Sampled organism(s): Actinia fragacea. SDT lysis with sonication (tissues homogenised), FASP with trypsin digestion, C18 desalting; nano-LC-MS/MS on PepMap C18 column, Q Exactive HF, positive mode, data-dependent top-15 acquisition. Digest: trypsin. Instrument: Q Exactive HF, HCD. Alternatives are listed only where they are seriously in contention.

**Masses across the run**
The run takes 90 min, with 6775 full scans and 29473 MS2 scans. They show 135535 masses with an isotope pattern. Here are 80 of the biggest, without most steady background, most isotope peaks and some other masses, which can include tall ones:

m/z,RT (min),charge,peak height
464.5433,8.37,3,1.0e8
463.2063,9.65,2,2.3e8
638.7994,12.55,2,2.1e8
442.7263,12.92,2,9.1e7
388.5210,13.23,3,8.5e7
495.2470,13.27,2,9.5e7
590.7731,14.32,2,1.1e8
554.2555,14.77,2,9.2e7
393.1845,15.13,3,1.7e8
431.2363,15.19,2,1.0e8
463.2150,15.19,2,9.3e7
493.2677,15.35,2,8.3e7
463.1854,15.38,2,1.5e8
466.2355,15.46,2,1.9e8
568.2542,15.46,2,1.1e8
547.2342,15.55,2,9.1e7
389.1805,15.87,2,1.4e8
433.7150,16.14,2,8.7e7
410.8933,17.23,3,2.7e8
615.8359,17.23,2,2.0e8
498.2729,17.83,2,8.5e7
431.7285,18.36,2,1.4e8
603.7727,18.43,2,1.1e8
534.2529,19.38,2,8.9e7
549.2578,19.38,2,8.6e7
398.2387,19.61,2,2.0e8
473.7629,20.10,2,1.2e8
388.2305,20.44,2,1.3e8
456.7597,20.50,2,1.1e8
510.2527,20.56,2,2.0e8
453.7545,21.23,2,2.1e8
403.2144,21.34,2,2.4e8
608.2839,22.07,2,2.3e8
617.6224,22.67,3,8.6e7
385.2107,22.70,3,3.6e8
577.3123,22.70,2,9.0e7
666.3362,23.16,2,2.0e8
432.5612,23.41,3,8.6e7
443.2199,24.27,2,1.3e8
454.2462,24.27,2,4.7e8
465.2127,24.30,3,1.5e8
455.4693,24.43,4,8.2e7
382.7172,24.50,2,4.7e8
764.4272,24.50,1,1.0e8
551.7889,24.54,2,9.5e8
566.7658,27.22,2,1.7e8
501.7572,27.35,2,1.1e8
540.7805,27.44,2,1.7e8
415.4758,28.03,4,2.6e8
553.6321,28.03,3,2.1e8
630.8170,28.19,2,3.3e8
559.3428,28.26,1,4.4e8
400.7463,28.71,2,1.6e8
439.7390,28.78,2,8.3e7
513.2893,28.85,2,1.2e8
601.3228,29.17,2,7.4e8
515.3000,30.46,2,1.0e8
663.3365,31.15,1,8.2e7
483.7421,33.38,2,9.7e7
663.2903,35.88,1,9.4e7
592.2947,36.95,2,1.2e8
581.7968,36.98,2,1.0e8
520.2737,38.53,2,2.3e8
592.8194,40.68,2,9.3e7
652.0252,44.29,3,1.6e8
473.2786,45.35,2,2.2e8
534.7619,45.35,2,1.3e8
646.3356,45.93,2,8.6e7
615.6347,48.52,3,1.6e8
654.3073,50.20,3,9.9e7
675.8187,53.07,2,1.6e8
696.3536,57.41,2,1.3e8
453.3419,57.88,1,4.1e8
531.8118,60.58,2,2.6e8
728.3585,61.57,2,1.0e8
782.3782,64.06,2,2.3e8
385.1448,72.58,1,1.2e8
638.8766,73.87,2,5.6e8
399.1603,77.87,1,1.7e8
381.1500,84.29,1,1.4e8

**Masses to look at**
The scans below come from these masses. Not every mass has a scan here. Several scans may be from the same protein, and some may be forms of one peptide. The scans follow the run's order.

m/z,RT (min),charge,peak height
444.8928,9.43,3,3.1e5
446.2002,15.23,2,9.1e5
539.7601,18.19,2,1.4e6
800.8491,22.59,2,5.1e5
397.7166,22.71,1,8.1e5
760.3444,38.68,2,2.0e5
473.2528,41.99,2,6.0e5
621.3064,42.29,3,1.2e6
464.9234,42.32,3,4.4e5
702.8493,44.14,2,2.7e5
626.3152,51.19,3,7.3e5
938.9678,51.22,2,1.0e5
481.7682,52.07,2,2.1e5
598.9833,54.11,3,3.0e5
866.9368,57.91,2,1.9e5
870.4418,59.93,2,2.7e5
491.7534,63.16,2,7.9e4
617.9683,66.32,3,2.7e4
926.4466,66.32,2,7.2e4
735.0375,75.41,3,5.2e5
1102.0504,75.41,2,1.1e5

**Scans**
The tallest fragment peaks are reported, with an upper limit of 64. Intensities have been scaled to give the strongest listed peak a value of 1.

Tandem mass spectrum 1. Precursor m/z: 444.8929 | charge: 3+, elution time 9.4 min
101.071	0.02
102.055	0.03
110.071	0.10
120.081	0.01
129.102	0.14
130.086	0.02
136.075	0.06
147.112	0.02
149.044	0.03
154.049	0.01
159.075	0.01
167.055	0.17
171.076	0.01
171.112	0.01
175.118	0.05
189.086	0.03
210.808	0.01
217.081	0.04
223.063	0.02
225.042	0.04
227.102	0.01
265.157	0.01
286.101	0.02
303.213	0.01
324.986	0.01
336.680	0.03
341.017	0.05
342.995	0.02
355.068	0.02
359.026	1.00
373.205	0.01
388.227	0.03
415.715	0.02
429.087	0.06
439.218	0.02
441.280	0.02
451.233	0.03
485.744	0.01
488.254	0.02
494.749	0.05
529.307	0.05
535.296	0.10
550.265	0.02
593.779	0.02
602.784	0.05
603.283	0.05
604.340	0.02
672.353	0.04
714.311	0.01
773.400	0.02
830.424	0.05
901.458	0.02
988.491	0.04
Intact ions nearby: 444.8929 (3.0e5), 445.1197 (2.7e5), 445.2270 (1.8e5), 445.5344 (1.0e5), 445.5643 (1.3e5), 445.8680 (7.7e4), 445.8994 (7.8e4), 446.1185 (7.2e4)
Leading candidate: KSESAGTHFNVR, probability 99%
Source protein: N-acetylgalactosamine kinase-like (LOC116295842, A0A6P8HWA6, Actinia tenebrosa)
Ion assignments: 175.12 is y(1) | 388.23 is y(3) | 535.30 is y(4) | 672.35 is y(5) | 336.68 is y(5)²⁺ | 773.40 is y(6) | 830.42 is y(7) | 415.72 is y(7)²⁺ | 901.46 is y(8) | 451.23 is y(8)²⁺ | 988.49 is y(9) | 494.75 is y(9)²⁺ | 602.78 is y(11)²⁺ | 485.74 is y(9)-H2O²⁺ | 550.27 is y(10)-H2O²⁺ | 593.78 is y(11)-H2O²⁺ | 439.22 is p-NH3³⁺ | 102.06 is E immonium | 110.07 is H immonium | 120.08 is F immonium | 603.28 is y(11)²⁺ M+1

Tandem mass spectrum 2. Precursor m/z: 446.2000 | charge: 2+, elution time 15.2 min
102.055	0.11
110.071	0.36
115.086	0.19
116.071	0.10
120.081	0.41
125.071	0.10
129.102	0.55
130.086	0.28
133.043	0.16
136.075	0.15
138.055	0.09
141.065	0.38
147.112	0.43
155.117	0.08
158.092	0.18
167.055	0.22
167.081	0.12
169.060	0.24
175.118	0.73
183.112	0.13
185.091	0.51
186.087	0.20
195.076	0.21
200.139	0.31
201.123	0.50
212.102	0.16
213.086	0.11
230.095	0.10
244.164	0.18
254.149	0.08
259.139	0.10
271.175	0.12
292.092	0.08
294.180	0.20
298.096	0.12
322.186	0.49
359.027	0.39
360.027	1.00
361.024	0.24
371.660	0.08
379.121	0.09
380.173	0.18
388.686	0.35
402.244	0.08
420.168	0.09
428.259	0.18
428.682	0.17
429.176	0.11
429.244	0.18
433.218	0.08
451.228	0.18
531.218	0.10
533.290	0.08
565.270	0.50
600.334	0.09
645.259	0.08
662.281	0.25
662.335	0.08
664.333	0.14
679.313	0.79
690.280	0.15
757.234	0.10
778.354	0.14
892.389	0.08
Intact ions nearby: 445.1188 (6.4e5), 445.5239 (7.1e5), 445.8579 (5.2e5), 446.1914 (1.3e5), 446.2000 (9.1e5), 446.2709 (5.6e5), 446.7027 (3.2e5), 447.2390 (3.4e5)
Leading candidate: DPNNEFR, probability 99%
Source protein: Thioredoxin domain-containing protein 17 (LOC116288937, A0A6P8H8U9, Actinia tenebrosa)
Ion assignments: 175.12 is y(1) | 322.19 is y(2) | 451.23 is y(3) | 565.27 is y(4) | 679.31 is y(5) | 388.69 is y(6)²⁺ | 213.09 is b(2) | 158.09 is y(1)-NH3 | 433.22 is y(3)-H2O | 662.28 is y(5)-NH3 | 380.17 is y(6)-NH3²⁺ | 195.08 is b(2)-H2O | 185.09 is a(2) | 102.06 is E immonium | 120.08 is F immonium

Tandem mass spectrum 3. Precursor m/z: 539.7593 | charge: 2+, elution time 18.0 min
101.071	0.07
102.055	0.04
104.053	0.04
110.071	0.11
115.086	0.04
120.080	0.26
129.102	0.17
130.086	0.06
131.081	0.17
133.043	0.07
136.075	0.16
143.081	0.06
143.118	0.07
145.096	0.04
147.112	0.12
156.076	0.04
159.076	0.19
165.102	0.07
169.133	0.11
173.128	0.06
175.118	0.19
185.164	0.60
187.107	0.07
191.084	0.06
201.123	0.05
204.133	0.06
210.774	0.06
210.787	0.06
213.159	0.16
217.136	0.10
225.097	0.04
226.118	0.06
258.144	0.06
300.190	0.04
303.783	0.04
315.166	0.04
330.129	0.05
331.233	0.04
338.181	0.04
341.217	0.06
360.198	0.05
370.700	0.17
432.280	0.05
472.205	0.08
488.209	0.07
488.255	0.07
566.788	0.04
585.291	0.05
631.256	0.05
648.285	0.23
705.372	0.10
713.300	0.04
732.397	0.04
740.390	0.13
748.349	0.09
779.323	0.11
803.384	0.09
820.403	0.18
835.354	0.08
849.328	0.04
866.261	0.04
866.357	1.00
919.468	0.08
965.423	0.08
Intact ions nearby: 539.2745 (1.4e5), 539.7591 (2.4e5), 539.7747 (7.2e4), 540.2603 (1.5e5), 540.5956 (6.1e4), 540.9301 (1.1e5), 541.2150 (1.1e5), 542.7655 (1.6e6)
Leading candidate: LVSMC[+57.0215]QANR, probability 99%
Source protein: Annexin (LOC116308481, A0A6P8JAL5, Actinia tenebrosa)
Ion assignments: 175.12 is y(1) | 360.20 is y(3) | 488.26 is y(4) | 648.29 is y(5) | 779.32 is y(6) | 866.36 is y(7) | 965.42 is y(8) | 213.16 is b(2) | 300.19 is b(3) | 631.26 is y(5)-NH3 | 849.33 is y(7)-NH3 | 185.16 is a(2) | 101.07 is Q immonium | 104.05 is M immonium | 133.04 is C(cam) immonium

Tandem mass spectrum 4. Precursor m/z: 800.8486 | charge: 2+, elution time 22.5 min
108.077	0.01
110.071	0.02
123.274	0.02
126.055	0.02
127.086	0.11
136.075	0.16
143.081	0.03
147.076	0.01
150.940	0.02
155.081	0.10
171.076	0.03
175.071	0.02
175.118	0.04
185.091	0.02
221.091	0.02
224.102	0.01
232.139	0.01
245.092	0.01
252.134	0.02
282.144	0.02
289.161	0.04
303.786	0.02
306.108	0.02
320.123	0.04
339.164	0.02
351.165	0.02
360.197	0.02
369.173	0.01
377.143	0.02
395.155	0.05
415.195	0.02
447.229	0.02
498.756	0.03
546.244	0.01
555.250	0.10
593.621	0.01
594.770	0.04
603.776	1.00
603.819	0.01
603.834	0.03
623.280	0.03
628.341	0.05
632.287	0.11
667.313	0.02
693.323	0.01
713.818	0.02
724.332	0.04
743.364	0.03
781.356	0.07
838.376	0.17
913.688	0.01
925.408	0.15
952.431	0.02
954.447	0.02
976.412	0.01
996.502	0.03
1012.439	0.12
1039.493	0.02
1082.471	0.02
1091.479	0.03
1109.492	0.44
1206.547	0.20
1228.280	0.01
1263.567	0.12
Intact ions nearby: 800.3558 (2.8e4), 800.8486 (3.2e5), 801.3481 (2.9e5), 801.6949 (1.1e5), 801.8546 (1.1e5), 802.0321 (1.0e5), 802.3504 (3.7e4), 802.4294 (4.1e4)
Leading candidate: SSYGPPSSGGGGYSAGGR, probability 99%
Source protein: RNA-binding motif protein, X chromosome-like (LOC116299044, A0A6P8I4P2, Actinia tenebrosa)
Ion assignments: 175.12 is y(1) | 232.14 is y(2) | 289.16 is y(3) | 360.20 is y(4) | 447.23 is y(5) | 667.31 is y(7) | 724.33 is y(8) | 781.36 is y(9) | 838.38 is y(10) | 925.41 is y(11) | 1012.44 is y(12) | 1109.49 is y(13) | 555.25 is y(13)²⁺ | 1206.55 is y(14) | 603.78 is y(14)²⁺ | 1263.57 is y(15) | 632.29 is y(15)²⁺ | 713.82 is y(16)²⁺ | 175.07 is b(2) | 395.16 is b(4) | 1091.48 is y(13)-H2O | 546.24 is y(13)-H2O²⁺ | 594.77 is y(14)-H2O²⁺ | 623.28 is y(15)-H2O²⁺ | 320.12 is b(3)-H2O | 377.14 is b(4)-H2O | 147.08 is a(2) | 127.09 is int(GP-CO) | 155.08 is int(GP) | 185.09 is int(PS) | 221.09 is int(YG) | 252.13 is int(GPP) | 282.14 is int(PPS) | 339.16 is int(GPPS) | 369.17 is int(PPSS) | 415.20 is int(YGPP) | 136.08 is Y immonium

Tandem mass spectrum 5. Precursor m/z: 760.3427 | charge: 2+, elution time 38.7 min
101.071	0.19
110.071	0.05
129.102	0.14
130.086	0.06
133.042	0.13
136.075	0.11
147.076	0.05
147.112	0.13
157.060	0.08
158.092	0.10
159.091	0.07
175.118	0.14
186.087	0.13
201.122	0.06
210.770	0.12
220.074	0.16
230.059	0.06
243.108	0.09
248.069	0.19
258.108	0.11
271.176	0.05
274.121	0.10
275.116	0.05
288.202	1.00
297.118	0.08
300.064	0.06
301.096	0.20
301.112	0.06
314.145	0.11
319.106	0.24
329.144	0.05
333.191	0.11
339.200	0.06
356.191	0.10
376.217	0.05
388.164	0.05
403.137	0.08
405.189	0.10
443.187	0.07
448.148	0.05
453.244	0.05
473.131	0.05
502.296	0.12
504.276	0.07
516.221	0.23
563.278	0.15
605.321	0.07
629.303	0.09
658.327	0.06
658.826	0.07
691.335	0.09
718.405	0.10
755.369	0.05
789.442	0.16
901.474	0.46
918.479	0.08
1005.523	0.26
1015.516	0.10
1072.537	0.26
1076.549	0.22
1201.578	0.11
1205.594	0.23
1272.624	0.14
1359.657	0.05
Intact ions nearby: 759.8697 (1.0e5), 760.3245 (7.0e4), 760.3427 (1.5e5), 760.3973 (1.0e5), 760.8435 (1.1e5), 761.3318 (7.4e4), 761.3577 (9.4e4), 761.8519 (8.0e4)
Leading candidate: C[+57.0215]SAEGNPLQTEWK, probability 99%
Source protein: Uncharacterized protein LOC116305851 isoform X1 (LOC116305851, A0A6P8IWC8, Actinia tenebrosa)
Ion assignments: 147.11 is y(1) | 333.19 is y(2) | 563.28 is y(4) | 691.34 is y(5) | 901.47 is y(7) | 1015.52 is y(8) | 1072.54 is y(9) | 1201.58 is y(10) | 1272.62 is y(11) | 1359.66 is y(12) | 248.07 is b(2) | 319.11 is b(3) | 448.15 is b(4) | 129.10 is y(1)-H2O | 130.09 is y(1)-NH3 | 230.06 is b(2)-H2O | 301.10 is b(3)-H2O | 133.04 is a(1) | 220.07 is a(2) | 258.11 is int(AEG) | 301.11 is int(EGN) | 339.20 is int(PLQ) | 453.24 is int(NPLQ) | 755.37 is int(PLQTEW) | 101.07 is Q immonium | 159.09 is W immonium

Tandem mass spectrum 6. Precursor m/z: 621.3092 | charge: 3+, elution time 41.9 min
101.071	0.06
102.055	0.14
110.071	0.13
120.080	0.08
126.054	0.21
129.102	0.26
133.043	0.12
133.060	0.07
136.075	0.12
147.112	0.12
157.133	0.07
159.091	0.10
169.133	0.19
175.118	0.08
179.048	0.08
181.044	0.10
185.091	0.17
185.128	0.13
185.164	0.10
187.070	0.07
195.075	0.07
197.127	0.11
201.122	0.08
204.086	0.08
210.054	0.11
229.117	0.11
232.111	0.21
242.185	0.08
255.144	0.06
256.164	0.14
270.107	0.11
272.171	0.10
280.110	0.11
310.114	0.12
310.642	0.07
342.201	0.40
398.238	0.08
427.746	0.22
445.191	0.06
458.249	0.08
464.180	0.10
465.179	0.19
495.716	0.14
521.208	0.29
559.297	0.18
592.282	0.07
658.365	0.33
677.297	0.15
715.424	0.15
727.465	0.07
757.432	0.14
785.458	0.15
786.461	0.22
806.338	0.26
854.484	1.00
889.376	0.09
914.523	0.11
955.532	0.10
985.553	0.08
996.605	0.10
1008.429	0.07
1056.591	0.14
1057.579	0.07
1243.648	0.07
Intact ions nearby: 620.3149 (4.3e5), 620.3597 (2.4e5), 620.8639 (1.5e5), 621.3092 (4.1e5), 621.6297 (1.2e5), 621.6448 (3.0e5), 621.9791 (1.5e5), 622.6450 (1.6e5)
Leading candidate: HGDPNVGETTPVVTWPR, probability 99%
Source protein: Carboxylic ester hydrolase (LOC116299093, A0A6P8I6I9, Actinia tenebrosa)
Ion assignments: 175.12 is y(1) | 272.17 is y(2) | 458.25 is y(3) | 559.30 is y(4) | 658.37 is y(5) | 757.43 is y(6) | 854.48 is y(7) | 427.75 is y(7)²⁺ | 955.53 is y(8) | 310.11 is b(3) | 204.09 is b(4)²⁺ | 521.21 is b(5) | 310.64 is b(6)²⁺ | 677.30 is b(7) | 806.34 is b(8) | 1008.43 is b(10) | 255.14 is y(2)-NH3 | 889.38 is b(9)-H2O | 445.19 is b(9)-H2O²⁺ | 495.72 is b(10)-H2O²⁺ | 169.13 is int(PV-CO) | 187.07 is int(GE) | 197.13 is int(PV) | 201.12 is int(VT) | 270.11 is int(GDP) | 102.06 is E immonium | 110.07 is H immonium | 159.09 is W immonium

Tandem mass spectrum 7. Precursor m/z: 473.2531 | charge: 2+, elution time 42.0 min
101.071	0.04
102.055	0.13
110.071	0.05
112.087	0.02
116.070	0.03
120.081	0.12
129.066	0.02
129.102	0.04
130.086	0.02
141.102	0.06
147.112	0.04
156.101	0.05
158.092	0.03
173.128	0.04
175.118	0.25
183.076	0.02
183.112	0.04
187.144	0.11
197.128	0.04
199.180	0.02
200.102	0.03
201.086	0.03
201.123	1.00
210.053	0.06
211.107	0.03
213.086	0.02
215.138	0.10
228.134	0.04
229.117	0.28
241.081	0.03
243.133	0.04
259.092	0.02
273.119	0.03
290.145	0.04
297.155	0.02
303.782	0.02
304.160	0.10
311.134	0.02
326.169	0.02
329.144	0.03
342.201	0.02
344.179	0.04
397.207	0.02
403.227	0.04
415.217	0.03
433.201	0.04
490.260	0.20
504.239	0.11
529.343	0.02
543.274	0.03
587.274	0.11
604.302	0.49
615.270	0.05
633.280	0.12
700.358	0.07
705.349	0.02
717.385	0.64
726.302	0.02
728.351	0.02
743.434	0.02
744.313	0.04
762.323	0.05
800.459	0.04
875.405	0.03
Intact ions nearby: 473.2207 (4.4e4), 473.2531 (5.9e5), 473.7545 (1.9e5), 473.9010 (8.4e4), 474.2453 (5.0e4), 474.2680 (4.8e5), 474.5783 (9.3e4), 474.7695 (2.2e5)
Leading candidate: DILNSIDR, probability 99%
Source protein: Annexin (LOC116308481, A0A6P8JAL5, Actinia tenebrosa)
Ion assignments: 175.12 is y(1) | 290.15 is y(2) | 403.23 is y(3) | 490.26 is y(4) | 604.30 is y(5) | 717.39 is y(6) | 229.12 is b(2) | 342.20 is b(3) | 543.27 is b(5) | 158.09 is y(1)-NH3 | 273.12 is y(2)-NH3 | 587.27 is y(5)-NH3 | 700.36 is y(6)-NH3 | 211.11 is b(2)-H2O | 201.12 is a(2) | 228.13 is int(LN) | 112.09 is R-NH3 immonium

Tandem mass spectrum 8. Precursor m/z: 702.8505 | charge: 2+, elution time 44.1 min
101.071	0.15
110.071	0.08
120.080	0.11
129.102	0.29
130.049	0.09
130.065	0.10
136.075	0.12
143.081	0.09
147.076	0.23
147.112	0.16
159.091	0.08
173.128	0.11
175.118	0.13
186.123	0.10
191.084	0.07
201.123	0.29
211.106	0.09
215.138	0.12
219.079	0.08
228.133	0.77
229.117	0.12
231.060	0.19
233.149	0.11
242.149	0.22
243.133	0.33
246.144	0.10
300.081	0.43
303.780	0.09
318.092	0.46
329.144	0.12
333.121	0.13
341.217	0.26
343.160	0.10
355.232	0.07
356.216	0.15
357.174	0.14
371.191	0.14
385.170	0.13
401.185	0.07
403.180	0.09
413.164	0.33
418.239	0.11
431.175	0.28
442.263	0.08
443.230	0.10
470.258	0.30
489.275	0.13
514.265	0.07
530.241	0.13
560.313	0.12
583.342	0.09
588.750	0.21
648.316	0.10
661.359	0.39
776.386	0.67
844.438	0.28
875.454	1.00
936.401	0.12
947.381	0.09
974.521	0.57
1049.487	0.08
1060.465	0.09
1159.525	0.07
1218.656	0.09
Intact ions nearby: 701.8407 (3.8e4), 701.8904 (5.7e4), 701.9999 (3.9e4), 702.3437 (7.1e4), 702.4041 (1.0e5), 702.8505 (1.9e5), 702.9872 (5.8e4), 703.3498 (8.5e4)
Leading candidate: DDSLVVDTAAGSVR, probability 99%
Source protein: Carboxylic ester hydrolase (LOC116299093, A0A6P8I6I9, Actinia tenebrosa)
Ion assignments: 175.12 is y(1) | 418.24 is y(4) | 489.28 is y(5) | 560.31 is y(6) | 661.36 is y(7) | 776.39 is y(8) | 875.45 is y(9) | 974.52 is y(10) | 231.06 is b(2) | 318.09 is b(3) | 431.18 is b(4) | 530.24 is b(5) | 300.08 is b(3)-H2O | 413.16 is b(4)-H2O | 403.18 is a(4) | 143.08 is int(AA) | 173.13 is int(SL-CO) | 201.12 is int(SL)

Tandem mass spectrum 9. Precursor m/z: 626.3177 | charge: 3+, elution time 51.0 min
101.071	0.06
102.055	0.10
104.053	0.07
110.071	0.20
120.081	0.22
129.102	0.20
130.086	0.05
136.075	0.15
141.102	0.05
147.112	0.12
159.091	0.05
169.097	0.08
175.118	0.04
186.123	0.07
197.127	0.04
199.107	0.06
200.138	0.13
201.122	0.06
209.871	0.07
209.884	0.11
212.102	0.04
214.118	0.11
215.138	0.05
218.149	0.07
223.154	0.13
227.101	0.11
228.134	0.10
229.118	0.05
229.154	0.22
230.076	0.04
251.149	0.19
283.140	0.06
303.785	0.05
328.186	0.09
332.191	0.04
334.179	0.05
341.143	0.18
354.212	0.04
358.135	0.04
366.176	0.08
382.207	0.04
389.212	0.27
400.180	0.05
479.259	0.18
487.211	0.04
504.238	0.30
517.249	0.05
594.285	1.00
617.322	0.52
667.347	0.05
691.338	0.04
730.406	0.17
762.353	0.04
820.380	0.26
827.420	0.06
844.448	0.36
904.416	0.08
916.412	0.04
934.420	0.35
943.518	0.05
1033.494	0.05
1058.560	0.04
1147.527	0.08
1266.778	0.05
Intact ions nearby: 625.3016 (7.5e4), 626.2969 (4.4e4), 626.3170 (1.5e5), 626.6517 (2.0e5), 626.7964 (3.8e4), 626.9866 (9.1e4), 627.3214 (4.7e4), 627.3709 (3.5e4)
Leading candidate: HIDIDPENVNILDGNAK, probability 99%
Source protein: Glucosamine-6-phosphate isomerase (LOC116307094, A0A6P8J7L0, Actinia tenebrosa)
Ion assignments: 147.11 is y(1) | 218.15 is y(2) | 332.19 is y(3) | 389.21 is y(4) | 504.24 is y(5) | 617.32 is y(6) | 730.41 is y(7) | 844.45 is y(8) | 943.52 is y(9) | 251.15 is b(2) | 366.18 is b(3) | 479.26 is b(4) | 594.29 is b(5) | 691.34 is b(6) | 820.38 is b(7) | 934.42 is b(8) | 1033.49 is b(9) | 517.25 is b(9)²⁺ | 1147.53 is b(10) | 129.10 is y(1)-H2O | 130.09 is y(1)-NH3 | 200.14 is y(2)-H2O | 201.12 is y(2)-NH3 | 487.21 is y(5)-NH3 | 827.42 is y(8)-NH3 | 916.41 is b(8)-H2O | 223.15 is a(2) | 186.12 is int(NV-CO) | 199.11 is int(PE-CO) | 214.12 is int(NV) | 227.10 is int(PE) | 228.13 is int(NI) | 229.12 is int(ID) | 341.14 is int(PEN) | 358.14 is int(DGNA) | 400.18 is int(LDGN) | 102.06 is E immonium | 110.07 is H immonium

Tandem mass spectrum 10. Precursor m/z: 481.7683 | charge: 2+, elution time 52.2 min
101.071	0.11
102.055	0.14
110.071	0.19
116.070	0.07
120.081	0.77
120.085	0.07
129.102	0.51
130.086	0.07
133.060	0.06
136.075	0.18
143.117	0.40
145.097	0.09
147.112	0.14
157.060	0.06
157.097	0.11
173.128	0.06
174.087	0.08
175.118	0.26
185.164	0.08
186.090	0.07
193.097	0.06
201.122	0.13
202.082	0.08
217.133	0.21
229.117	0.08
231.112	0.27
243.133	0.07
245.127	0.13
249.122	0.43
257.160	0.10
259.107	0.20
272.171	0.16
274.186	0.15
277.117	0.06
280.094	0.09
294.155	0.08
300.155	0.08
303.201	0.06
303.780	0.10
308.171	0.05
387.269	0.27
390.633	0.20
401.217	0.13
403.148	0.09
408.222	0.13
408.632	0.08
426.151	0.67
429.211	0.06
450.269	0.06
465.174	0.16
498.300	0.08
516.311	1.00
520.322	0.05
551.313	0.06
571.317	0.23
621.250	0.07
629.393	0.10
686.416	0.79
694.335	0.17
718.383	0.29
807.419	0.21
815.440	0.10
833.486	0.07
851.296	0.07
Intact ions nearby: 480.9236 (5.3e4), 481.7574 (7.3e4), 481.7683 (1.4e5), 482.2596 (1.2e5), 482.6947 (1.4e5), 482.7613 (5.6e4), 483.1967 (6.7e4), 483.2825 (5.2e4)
Leading candidate: EFGIELVR, probability 99%
Source protein: Protein/nucleic acid deglycase DJ-1-like (LOC116308103, A0A6P8J3W3, Actinia tenebrosa)
Ion assignments: 175.12 is y(1) | 274.19 is y(2) | 387.27 is y(3) | 516.31 is y(4) | 629.39 is y(5) | 686.42 is y(6) | 833.49 is y(7) | 277.12 is b(2) | 257.16 is y(2)-NH3 | 498.30 is y(4)-H2O | 259.11 is b(2)-H2O | 429.21 is b(4)-H2O | 102.06 is a(1) | 249.12 is a(2) | 300.16 is int(GIE) | 120.08 is F immonium

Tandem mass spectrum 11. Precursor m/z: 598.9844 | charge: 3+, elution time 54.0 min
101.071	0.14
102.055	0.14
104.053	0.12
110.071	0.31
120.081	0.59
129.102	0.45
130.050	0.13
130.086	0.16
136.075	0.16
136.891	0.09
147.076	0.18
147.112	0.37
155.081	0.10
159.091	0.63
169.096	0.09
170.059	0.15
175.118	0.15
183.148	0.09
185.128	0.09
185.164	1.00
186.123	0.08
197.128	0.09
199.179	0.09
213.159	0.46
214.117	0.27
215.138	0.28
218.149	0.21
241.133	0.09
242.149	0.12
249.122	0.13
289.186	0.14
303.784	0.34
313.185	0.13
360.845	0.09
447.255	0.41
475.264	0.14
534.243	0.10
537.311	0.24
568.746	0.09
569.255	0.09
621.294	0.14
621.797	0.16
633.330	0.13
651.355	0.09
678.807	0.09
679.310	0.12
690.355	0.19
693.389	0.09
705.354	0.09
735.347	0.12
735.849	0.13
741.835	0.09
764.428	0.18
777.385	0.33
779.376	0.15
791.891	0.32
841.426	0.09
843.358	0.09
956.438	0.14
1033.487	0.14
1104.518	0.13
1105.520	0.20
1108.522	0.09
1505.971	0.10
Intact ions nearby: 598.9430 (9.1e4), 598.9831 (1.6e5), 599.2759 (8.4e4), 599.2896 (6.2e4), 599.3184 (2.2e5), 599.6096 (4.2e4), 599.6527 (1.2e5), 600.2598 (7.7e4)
Leading candidate: LVILDHANDVSE[+14.0157]WAAK, probability 85% / other, probability 15%
Source protein: Glucosamine-6-phosphate isomerase (LOC116307094, A0A6P8J7L0, Actinia tenebrosa)
Ion assignments: 147.11 is y(1) | 218.15 is y(2) | 289.19 is y(3) | 475.26 is y(4) | 705.35 is y(6) | 1033.49 is y(9) | 1104.52 is y(10) | 621.29 is y(11)²⁺ | 678.81 is y(12)²⁺ | 735.35 is y(13)²⁺ | 791.89 is y(14)²⁺ | 841.43 is y(15)²⁺ | 213.16 is b(2) | 129.10 is y(1)-H2O | 130.09 is y(1)-NH3 | 185.16 is a(2) | 110.07 is H immonium | 159.09 is W immonium | 621.80 is y(11)²⁺ M+1 | 679.31 is y(12)²⁺ M+1 | 735.85 is y(13)²⁺ M+1

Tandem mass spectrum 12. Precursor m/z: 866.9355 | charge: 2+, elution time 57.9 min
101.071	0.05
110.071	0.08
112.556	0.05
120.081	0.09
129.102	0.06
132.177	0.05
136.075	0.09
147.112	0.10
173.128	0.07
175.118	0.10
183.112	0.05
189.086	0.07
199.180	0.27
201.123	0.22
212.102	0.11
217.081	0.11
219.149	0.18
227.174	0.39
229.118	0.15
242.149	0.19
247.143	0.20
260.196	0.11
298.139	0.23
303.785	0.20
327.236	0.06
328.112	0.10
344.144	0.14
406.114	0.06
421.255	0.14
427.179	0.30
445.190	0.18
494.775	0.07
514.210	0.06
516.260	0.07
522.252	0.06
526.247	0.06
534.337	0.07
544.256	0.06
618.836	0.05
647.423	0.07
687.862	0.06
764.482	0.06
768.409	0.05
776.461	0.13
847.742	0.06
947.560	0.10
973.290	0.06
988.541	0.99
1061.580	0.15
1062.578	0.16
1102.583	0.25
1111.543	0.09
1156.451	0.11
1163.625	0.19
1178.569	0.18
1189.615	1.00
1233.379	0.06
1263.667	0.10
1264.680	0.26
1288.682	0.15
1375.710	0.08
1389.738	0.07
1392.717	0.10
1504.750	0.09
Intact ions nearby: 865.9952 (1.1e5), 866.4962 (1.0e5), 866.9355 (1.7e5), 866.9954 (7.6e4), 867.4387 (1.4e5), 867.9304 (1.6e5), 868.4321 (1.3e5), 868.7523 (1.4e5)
Leading candidate: VEDTVSNPDEIIFVR, probability 99%
Source protein: Uncharacterized protein LOC116305851 isoform X1 (LOC116305851, A0A6P8IWC8, Actinia tenebrosa)
Ion assignments: 175.12 is y(1) | 421.26 is y(3) | 534.34 is y(4) | 647.42 is y(5) | 776.46 is y(6) | 988.54 is y(8) | 494.78 is y(8)²⁺ | 1102.58 is y(9) | 1189.62 is y(10) | 1288.68 is y(11) | 1389.74 is y(12) | 1504.75 is y(13) | 229.12 is b(2) | 344.14 is b(3) | 445.19 is b(4) | 544.26 is b(5) | 427.18 is b(4)-H2O | 526.25 is b(5)-H2O | 201.12 is a(2) | 516.26 is a(5) | 189.09 is int(DT-CO) | 199.18 is int(II-CO) | 212.10 is int(NP) | 217.08 is int(DT) | 219.15 is int(FV-CO) | 227.17 is int(II) | 247.14 is int(FV) | 120.08 is F immonium

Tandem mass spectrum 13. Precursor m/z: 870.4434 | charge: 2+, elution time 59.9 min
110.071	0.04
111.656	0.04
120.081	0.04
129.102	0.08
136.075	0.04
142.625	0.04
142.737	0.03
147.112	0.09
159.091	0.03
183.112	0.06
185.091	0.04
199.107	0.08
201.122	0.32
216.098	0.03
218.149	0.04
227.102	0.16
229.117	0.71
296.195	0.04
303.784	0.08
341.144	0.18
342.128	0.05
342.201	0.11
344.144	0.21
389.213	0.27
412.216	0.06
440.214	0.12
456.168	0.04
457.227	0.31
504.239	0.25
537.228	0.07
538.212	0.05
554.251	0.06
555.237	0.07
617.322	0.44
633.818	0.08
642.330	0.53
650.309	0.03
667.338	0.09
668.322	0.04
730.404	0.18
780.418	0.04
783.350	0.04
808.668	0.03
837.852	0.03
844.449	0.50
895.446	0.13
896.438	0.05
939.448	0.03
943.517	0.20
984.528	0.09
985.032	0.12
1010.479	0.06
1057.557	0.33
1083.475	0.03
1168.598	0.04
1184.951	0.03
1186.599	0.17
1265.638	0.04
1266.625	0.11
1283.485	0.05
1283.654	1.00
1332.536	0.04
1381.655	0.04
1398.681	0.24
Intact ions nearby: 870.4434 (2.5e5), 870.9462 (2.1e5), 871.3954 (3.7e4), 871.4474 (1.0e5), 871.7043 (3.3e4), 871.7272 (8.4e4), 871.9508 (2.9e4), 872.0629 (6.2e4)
Against scan 9, the neutral mass is about 137.06 Da lighter. The peaks in common include scan 9's y(1), y(2), y(4), y(5), y(6), y(7), y(8) and y(9). Moved by the same mass: that scan's b(3) to 229.12 (b(2) here), b(4) to 342.20 (b(3) here), b(5) to 457.23 (b(4) here), b(9) to 896.44 (b(8) here), b(10) to 1010.48 (b(9) here).
Leading candidate: IDIDPENVNILDGNAK, probability 99%
Source protein: Glucosamine-6-phosphate isomerase (LOC116307094, A0A6P8J7L0, Actinia tenebrosa)
Ion assignments: 147.11 is y(1) | 218.15 is y(2) | 389.21 is y(4) | 504.24 is y(5) | 617.32 is y(6) | 730.40 is y(7) | 844.45 is y(8) | 943.52 is y(9) | 1057.56 is y(10) | 1186.60 is y(11) | 1283.65 is y(12) | 642.33 is y(12)²⁺ | 1398.68 is y(13) | 229.12 is b(2) | 342.20 is b(3) | 457.23 is b(4) | 896.44 is b(8) | 1010.48 is b(9) | 129.10 is y(1)-H2O | 1168.60 is y(11)-H2O | 1265.64 is y(12)-H2O | 1266.63 is y(12)-NH3 | 633.82 is y(12)-NH3²⁺ | 1381.66 is y(13)-NH3 | 201.12 is a(2) | 199.11 is int(PE-CO) | 227.10 is int(PE) | 341.14 is int(PEN) | 342.13 is int(DPE) | 344.14 is int(DID) | 440.21 is int(PENV) | 456.17 is int(DPEN) | 554.25 is int(PENVN) | 667.34 is int(PENVNI)

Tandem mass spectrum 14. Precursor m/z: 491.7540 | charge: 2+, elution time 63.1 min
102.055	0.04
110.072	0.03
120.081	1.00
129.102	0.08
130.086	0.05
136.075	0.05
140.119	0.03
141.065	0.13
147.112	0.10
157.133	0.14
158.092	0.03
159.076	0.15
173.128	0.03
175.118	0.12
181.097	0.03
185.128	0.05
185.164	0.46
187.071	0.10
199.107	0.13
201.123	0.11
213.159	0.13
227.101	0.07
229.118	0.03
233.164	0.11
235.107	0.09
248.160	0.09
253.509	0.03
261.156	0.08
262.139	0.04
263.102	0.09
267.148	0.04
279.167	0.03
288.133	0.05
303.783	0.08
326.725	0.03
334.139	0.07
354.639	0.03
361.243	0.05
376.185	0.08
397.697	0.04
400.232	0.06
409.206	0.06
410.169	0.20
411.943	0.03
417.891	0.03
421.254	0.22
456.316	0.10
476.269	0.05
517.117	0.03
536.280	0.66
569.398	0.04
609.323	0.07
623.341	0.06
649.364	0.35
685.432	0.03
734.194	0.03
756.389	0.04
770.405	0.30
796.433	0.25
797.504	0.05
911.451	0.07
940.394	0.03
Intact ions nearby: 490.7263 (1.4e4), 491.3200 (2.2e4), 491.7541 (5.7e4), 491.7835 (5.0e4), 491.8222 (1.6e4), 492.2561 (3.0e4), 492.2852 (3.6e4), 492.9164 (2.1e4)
Leading candidate: ADFIC[+57.0215]KTK, probability 99%
Source protein: ATP-citrate synthase (LOC116302957, A0A6P8IMK3, Actinia tenebrosa)
Ion assignments: 147.11 is y(1) | 248.16 is y(2) | 536.28 is y(4) | 649.36 is y(5) | 796.43 is y(6) | 911.45 is y(7) | 187.07 is b(2) | 334.14 is b(3) | 129.10 is y(1)-H2O | 130.09 is y(1)-NH3 | 159.08 is a(2) | 233.16 is int(FI-CO) | 235.11 is int(DF-CO) | 261.16 is int(FI) | 263.10 is int(DF) | 376.19 is int(DFI) | 120.08 is F immonium

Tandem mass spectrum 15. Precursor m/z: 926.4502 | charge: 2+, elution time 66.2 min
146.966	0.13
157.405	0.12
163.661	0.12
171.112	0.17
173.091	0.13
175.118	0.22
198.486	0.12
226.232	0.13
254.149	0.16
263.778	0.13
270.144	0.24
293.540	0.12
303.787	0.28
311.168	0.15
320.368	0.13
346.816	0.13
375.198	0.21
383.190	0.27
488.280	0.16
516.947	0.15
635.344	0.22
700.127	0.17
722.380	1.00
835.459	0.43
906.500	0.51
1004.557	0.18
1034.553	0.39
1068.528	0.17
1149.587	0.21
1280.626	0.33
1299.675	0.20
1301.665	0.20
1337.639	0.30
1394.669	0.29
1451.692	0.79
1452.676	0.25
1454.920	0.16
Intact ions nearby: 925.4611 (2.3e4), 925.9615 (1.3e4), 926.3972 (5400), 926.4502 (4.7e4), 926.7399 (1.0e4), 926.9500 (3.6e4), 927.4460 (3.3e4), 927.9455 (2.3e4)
Leading candidate: IGTEGGGMDQAISFLAER, probability 99%
Source protein: N-acetylgalactosamine kinase-like (LOC116295842, A0A6P8HWA6, Actinia tenebrosa)
Ion assignments: 175.12 is y(1) | 375.20 is y(3) | 488.28 is y(4) | 635.34 is y(5) | 722.38 is y(6) | 835.46 is y(7) | 906.50 is y(8) | 1034.55 is y(9) | 1149.59 is y(10) | 1280.63 is y(11) | 1337.64 is y(12) | 1394.67 is y(13) | 1451.69 is y(14) | 171.11 is b(2) | 254.15 is b(3)-H2O | 383.19 is b(4)-H2O

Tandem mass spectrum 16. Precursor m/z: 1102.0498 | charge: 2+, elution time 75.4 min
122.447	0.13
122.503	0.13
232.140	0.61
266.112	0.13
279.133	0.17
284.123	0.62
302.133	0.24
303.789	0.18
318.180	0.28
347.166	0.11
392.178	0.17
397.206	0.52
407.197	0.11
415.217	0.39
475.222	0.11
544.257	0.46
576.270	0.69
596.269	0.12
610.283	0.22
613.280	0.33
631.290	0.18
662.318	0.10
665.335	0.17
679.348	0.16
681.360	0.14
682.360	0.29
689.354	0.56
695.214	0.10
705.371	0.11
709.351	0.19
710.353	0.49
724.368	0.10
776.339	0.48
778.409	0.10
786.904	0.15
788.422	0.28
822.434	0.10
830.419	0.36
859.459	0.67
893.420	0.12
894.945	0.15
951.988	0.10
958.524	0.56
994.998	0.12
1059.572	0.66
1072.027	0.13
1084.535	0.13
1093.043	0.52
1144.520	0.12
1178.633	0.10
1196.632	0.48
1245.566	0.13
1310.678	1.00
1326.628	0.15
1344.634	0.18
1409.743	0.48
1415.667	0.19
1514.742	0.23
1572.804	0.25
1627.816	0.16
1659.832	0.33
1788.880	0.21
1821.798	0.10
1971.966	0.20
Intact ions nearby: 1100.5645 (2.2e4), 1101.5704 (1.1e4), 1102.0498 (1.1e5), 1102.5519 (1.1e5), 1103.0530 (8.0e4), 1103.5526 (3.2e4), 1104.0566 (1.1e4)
Leading candidate: [+42.0106]-ATSLESYVNHTVAVITQDGR, probability 99%
Source protein: U6 snRNA-associated Sm-like protein LSm8 (LOC116305917, A0A6P8IX94, Actinia tenebrosa)
Ion assignments: 232.14 is y(2) | 347.17 is y(3) | 475.22 is y(4) | 576.27 is y(5) | 689.35 is y(6) | 788.42 is y(7) | 859.46 is y(8) | 958.52 is y(9) | 1059.57 is y(10) | 1196.63 is y(11) | 1310.68 is y(12) | 1409.74 is y(13) | 705.37 is y(13)²⁺ | 1572.80 is y(14) | 786.90 is y(14)²⁺ | 1659.83 is y(15) | 830.42 is y(15)²⁺ | 1788.88 is y(16) | 894.95 is y(16)²⁺ | 995.00 is y(18)²⁺ | 302.13 is b(3) | 415.22 is b(4) | 544.26 is b(5) | 631.29 is b(6) | 893.42 is b(8) | 1144.52 is b(10) | 1245.57 is b(11) | 1344.63 is b(12) | 1415.67 is b(13) | 1514.74 is b(14) | 1627.82 is b(15) | 1971.97 is b(18) | 284.12 is b(3)-H2O | 397.21 is b(4)-H2O | 613.28 is b(6)-H2O | 776.34 is b(7)-H2O | 1326.63 is b(12)-H2O | 1093.04 is p-H2O²⁺

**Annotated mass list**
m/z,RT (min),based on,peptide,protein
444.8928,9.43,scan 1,KSESAGTHFNVR,N-acetylgalactosamine kinase-like (A0A6P8HWA6)
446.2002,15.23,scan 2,DPNNEFR,Thioredoxin domain-containing protein 17 (A0A6P8H8U9)
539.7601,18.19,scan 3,LVSMC[+57.0215]QANR,Annexin (A0A6P8JAL5)
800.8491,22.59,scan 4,SSYGPPSSGGGGYSAGGR,"RNA-binding motif protein, X chromosome-like (A0A6P8I4P2)"
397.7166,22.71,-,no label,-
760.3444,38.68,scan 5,C[+57.0215]SAEGNPLQTEWK,Uncharacterized protein LOC116305851 isoform X1 (A0A6P8IWC8)
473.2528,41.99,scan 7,DILNSIDR,Annexin (A0A6P8JAL5)
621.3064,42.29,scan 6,HGDPNVGETTPVVTWPR,Carboxylic ester hydrolase (A0A6P8I6I9)
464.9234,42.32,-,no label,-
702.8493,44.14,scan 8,DDSLVVDTAAGSVR,Carboxylic ester hydrolase (A0A6P8I6I9)
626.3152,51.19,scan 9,HIDIDPENVNILDGNAK,Glucosamine-6-phosphate isomerase (A0A6P8J7L0)
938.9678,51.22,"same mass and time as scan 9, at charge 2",HIDIDPENVNILDGNAK,Glucosamine-6-phosphate isomerase (A0A6P8J7L0)
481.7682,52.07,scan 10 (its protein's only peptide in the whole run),EFGIELVR,Protein/nucleic acid deglycase DJ-1-like (A0A6P8J3W3) (rests on one peptide)
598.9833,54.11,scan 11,LVILDHANDVSE[+14.0157]WAAK,Glucosamine-6-phosphate isomerase (A0A6P8J7L0)
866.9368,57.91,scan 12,VEDTVSNPDEIIFVR,Uncharacterized protein LOC116305851 isoform X1 (A0A6P8IWC8)
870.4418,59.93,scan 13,IDIDPENVNILDGNAK,Glucosamine-6-phosphate isomerase (A0A6P8J7L0)
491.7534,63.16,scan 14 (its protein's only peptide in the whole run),ADFIC[+57.0215]KTK,ATP-citrate synthase (A0A6P8IMK3) (rests on one peptide)
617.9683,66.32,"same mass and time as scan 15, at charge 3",IGTEGGGMDQAISFLAER,N-acetylgalactosamine kinase-like (A0A6P8HWA6)
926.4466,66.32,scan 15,IGTEGGGMDQAISFLAER,N-acetylgalactosamine kinase-like (A0A6P8HWA6)
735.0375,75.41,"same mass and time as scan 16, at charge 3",[+42.0106]-ATSLESYVNHTVAVITQDGR,U6 snRNA-associated Sm-like protein LSm8 (A0A6P8IX94)
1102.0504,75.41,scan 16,[+42.0106]-ATSLESYVNHTVAVITQDGR,U6 snRNA-associated Sm-like protein LSm8 (A0A6P8IX94)

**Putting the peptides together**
- Scans 1 and 15: 2 peptides of N-acetylgalactosamine kinase-like (LOC116295842, A0A6P8HWA6, Actinia tenebrosa). These scans cover residues 202-219 and 254-265 of its 479 residues.
- Scans 3 and 7: 2 peptides of Annexin (LOC116308481, A0A6P8JAL5, Actinia tenebrosa). These scans cover residues 365-373 and 432-439 of its 531 residues.
- Scans 5 and 12: 2 peptides of Uncharacterized protein LOC116305851 isoform X1 (LOC116305851, A0A6P8IWC8, Actinia tenebrosa). These scans cover residues 33-47 and 249-261 of its 409 residues.
- Scans 6 and 8: 2 peptides of Carboxylic ester hydrolase (LOC116299093, A0A6P8I6I9, Actinia tenebrosa). These scans cover residues 23-36 and 506-522 of its 582 residues.
- Scans 9, 11 and 13: 3 peptides of Glucosamine-6-phosphate isomerase (LOC116307094, A0A6P8J7L0, Actinia tenebrosa). These scans cover residues 3-18 and 96-112 of its 290 residues.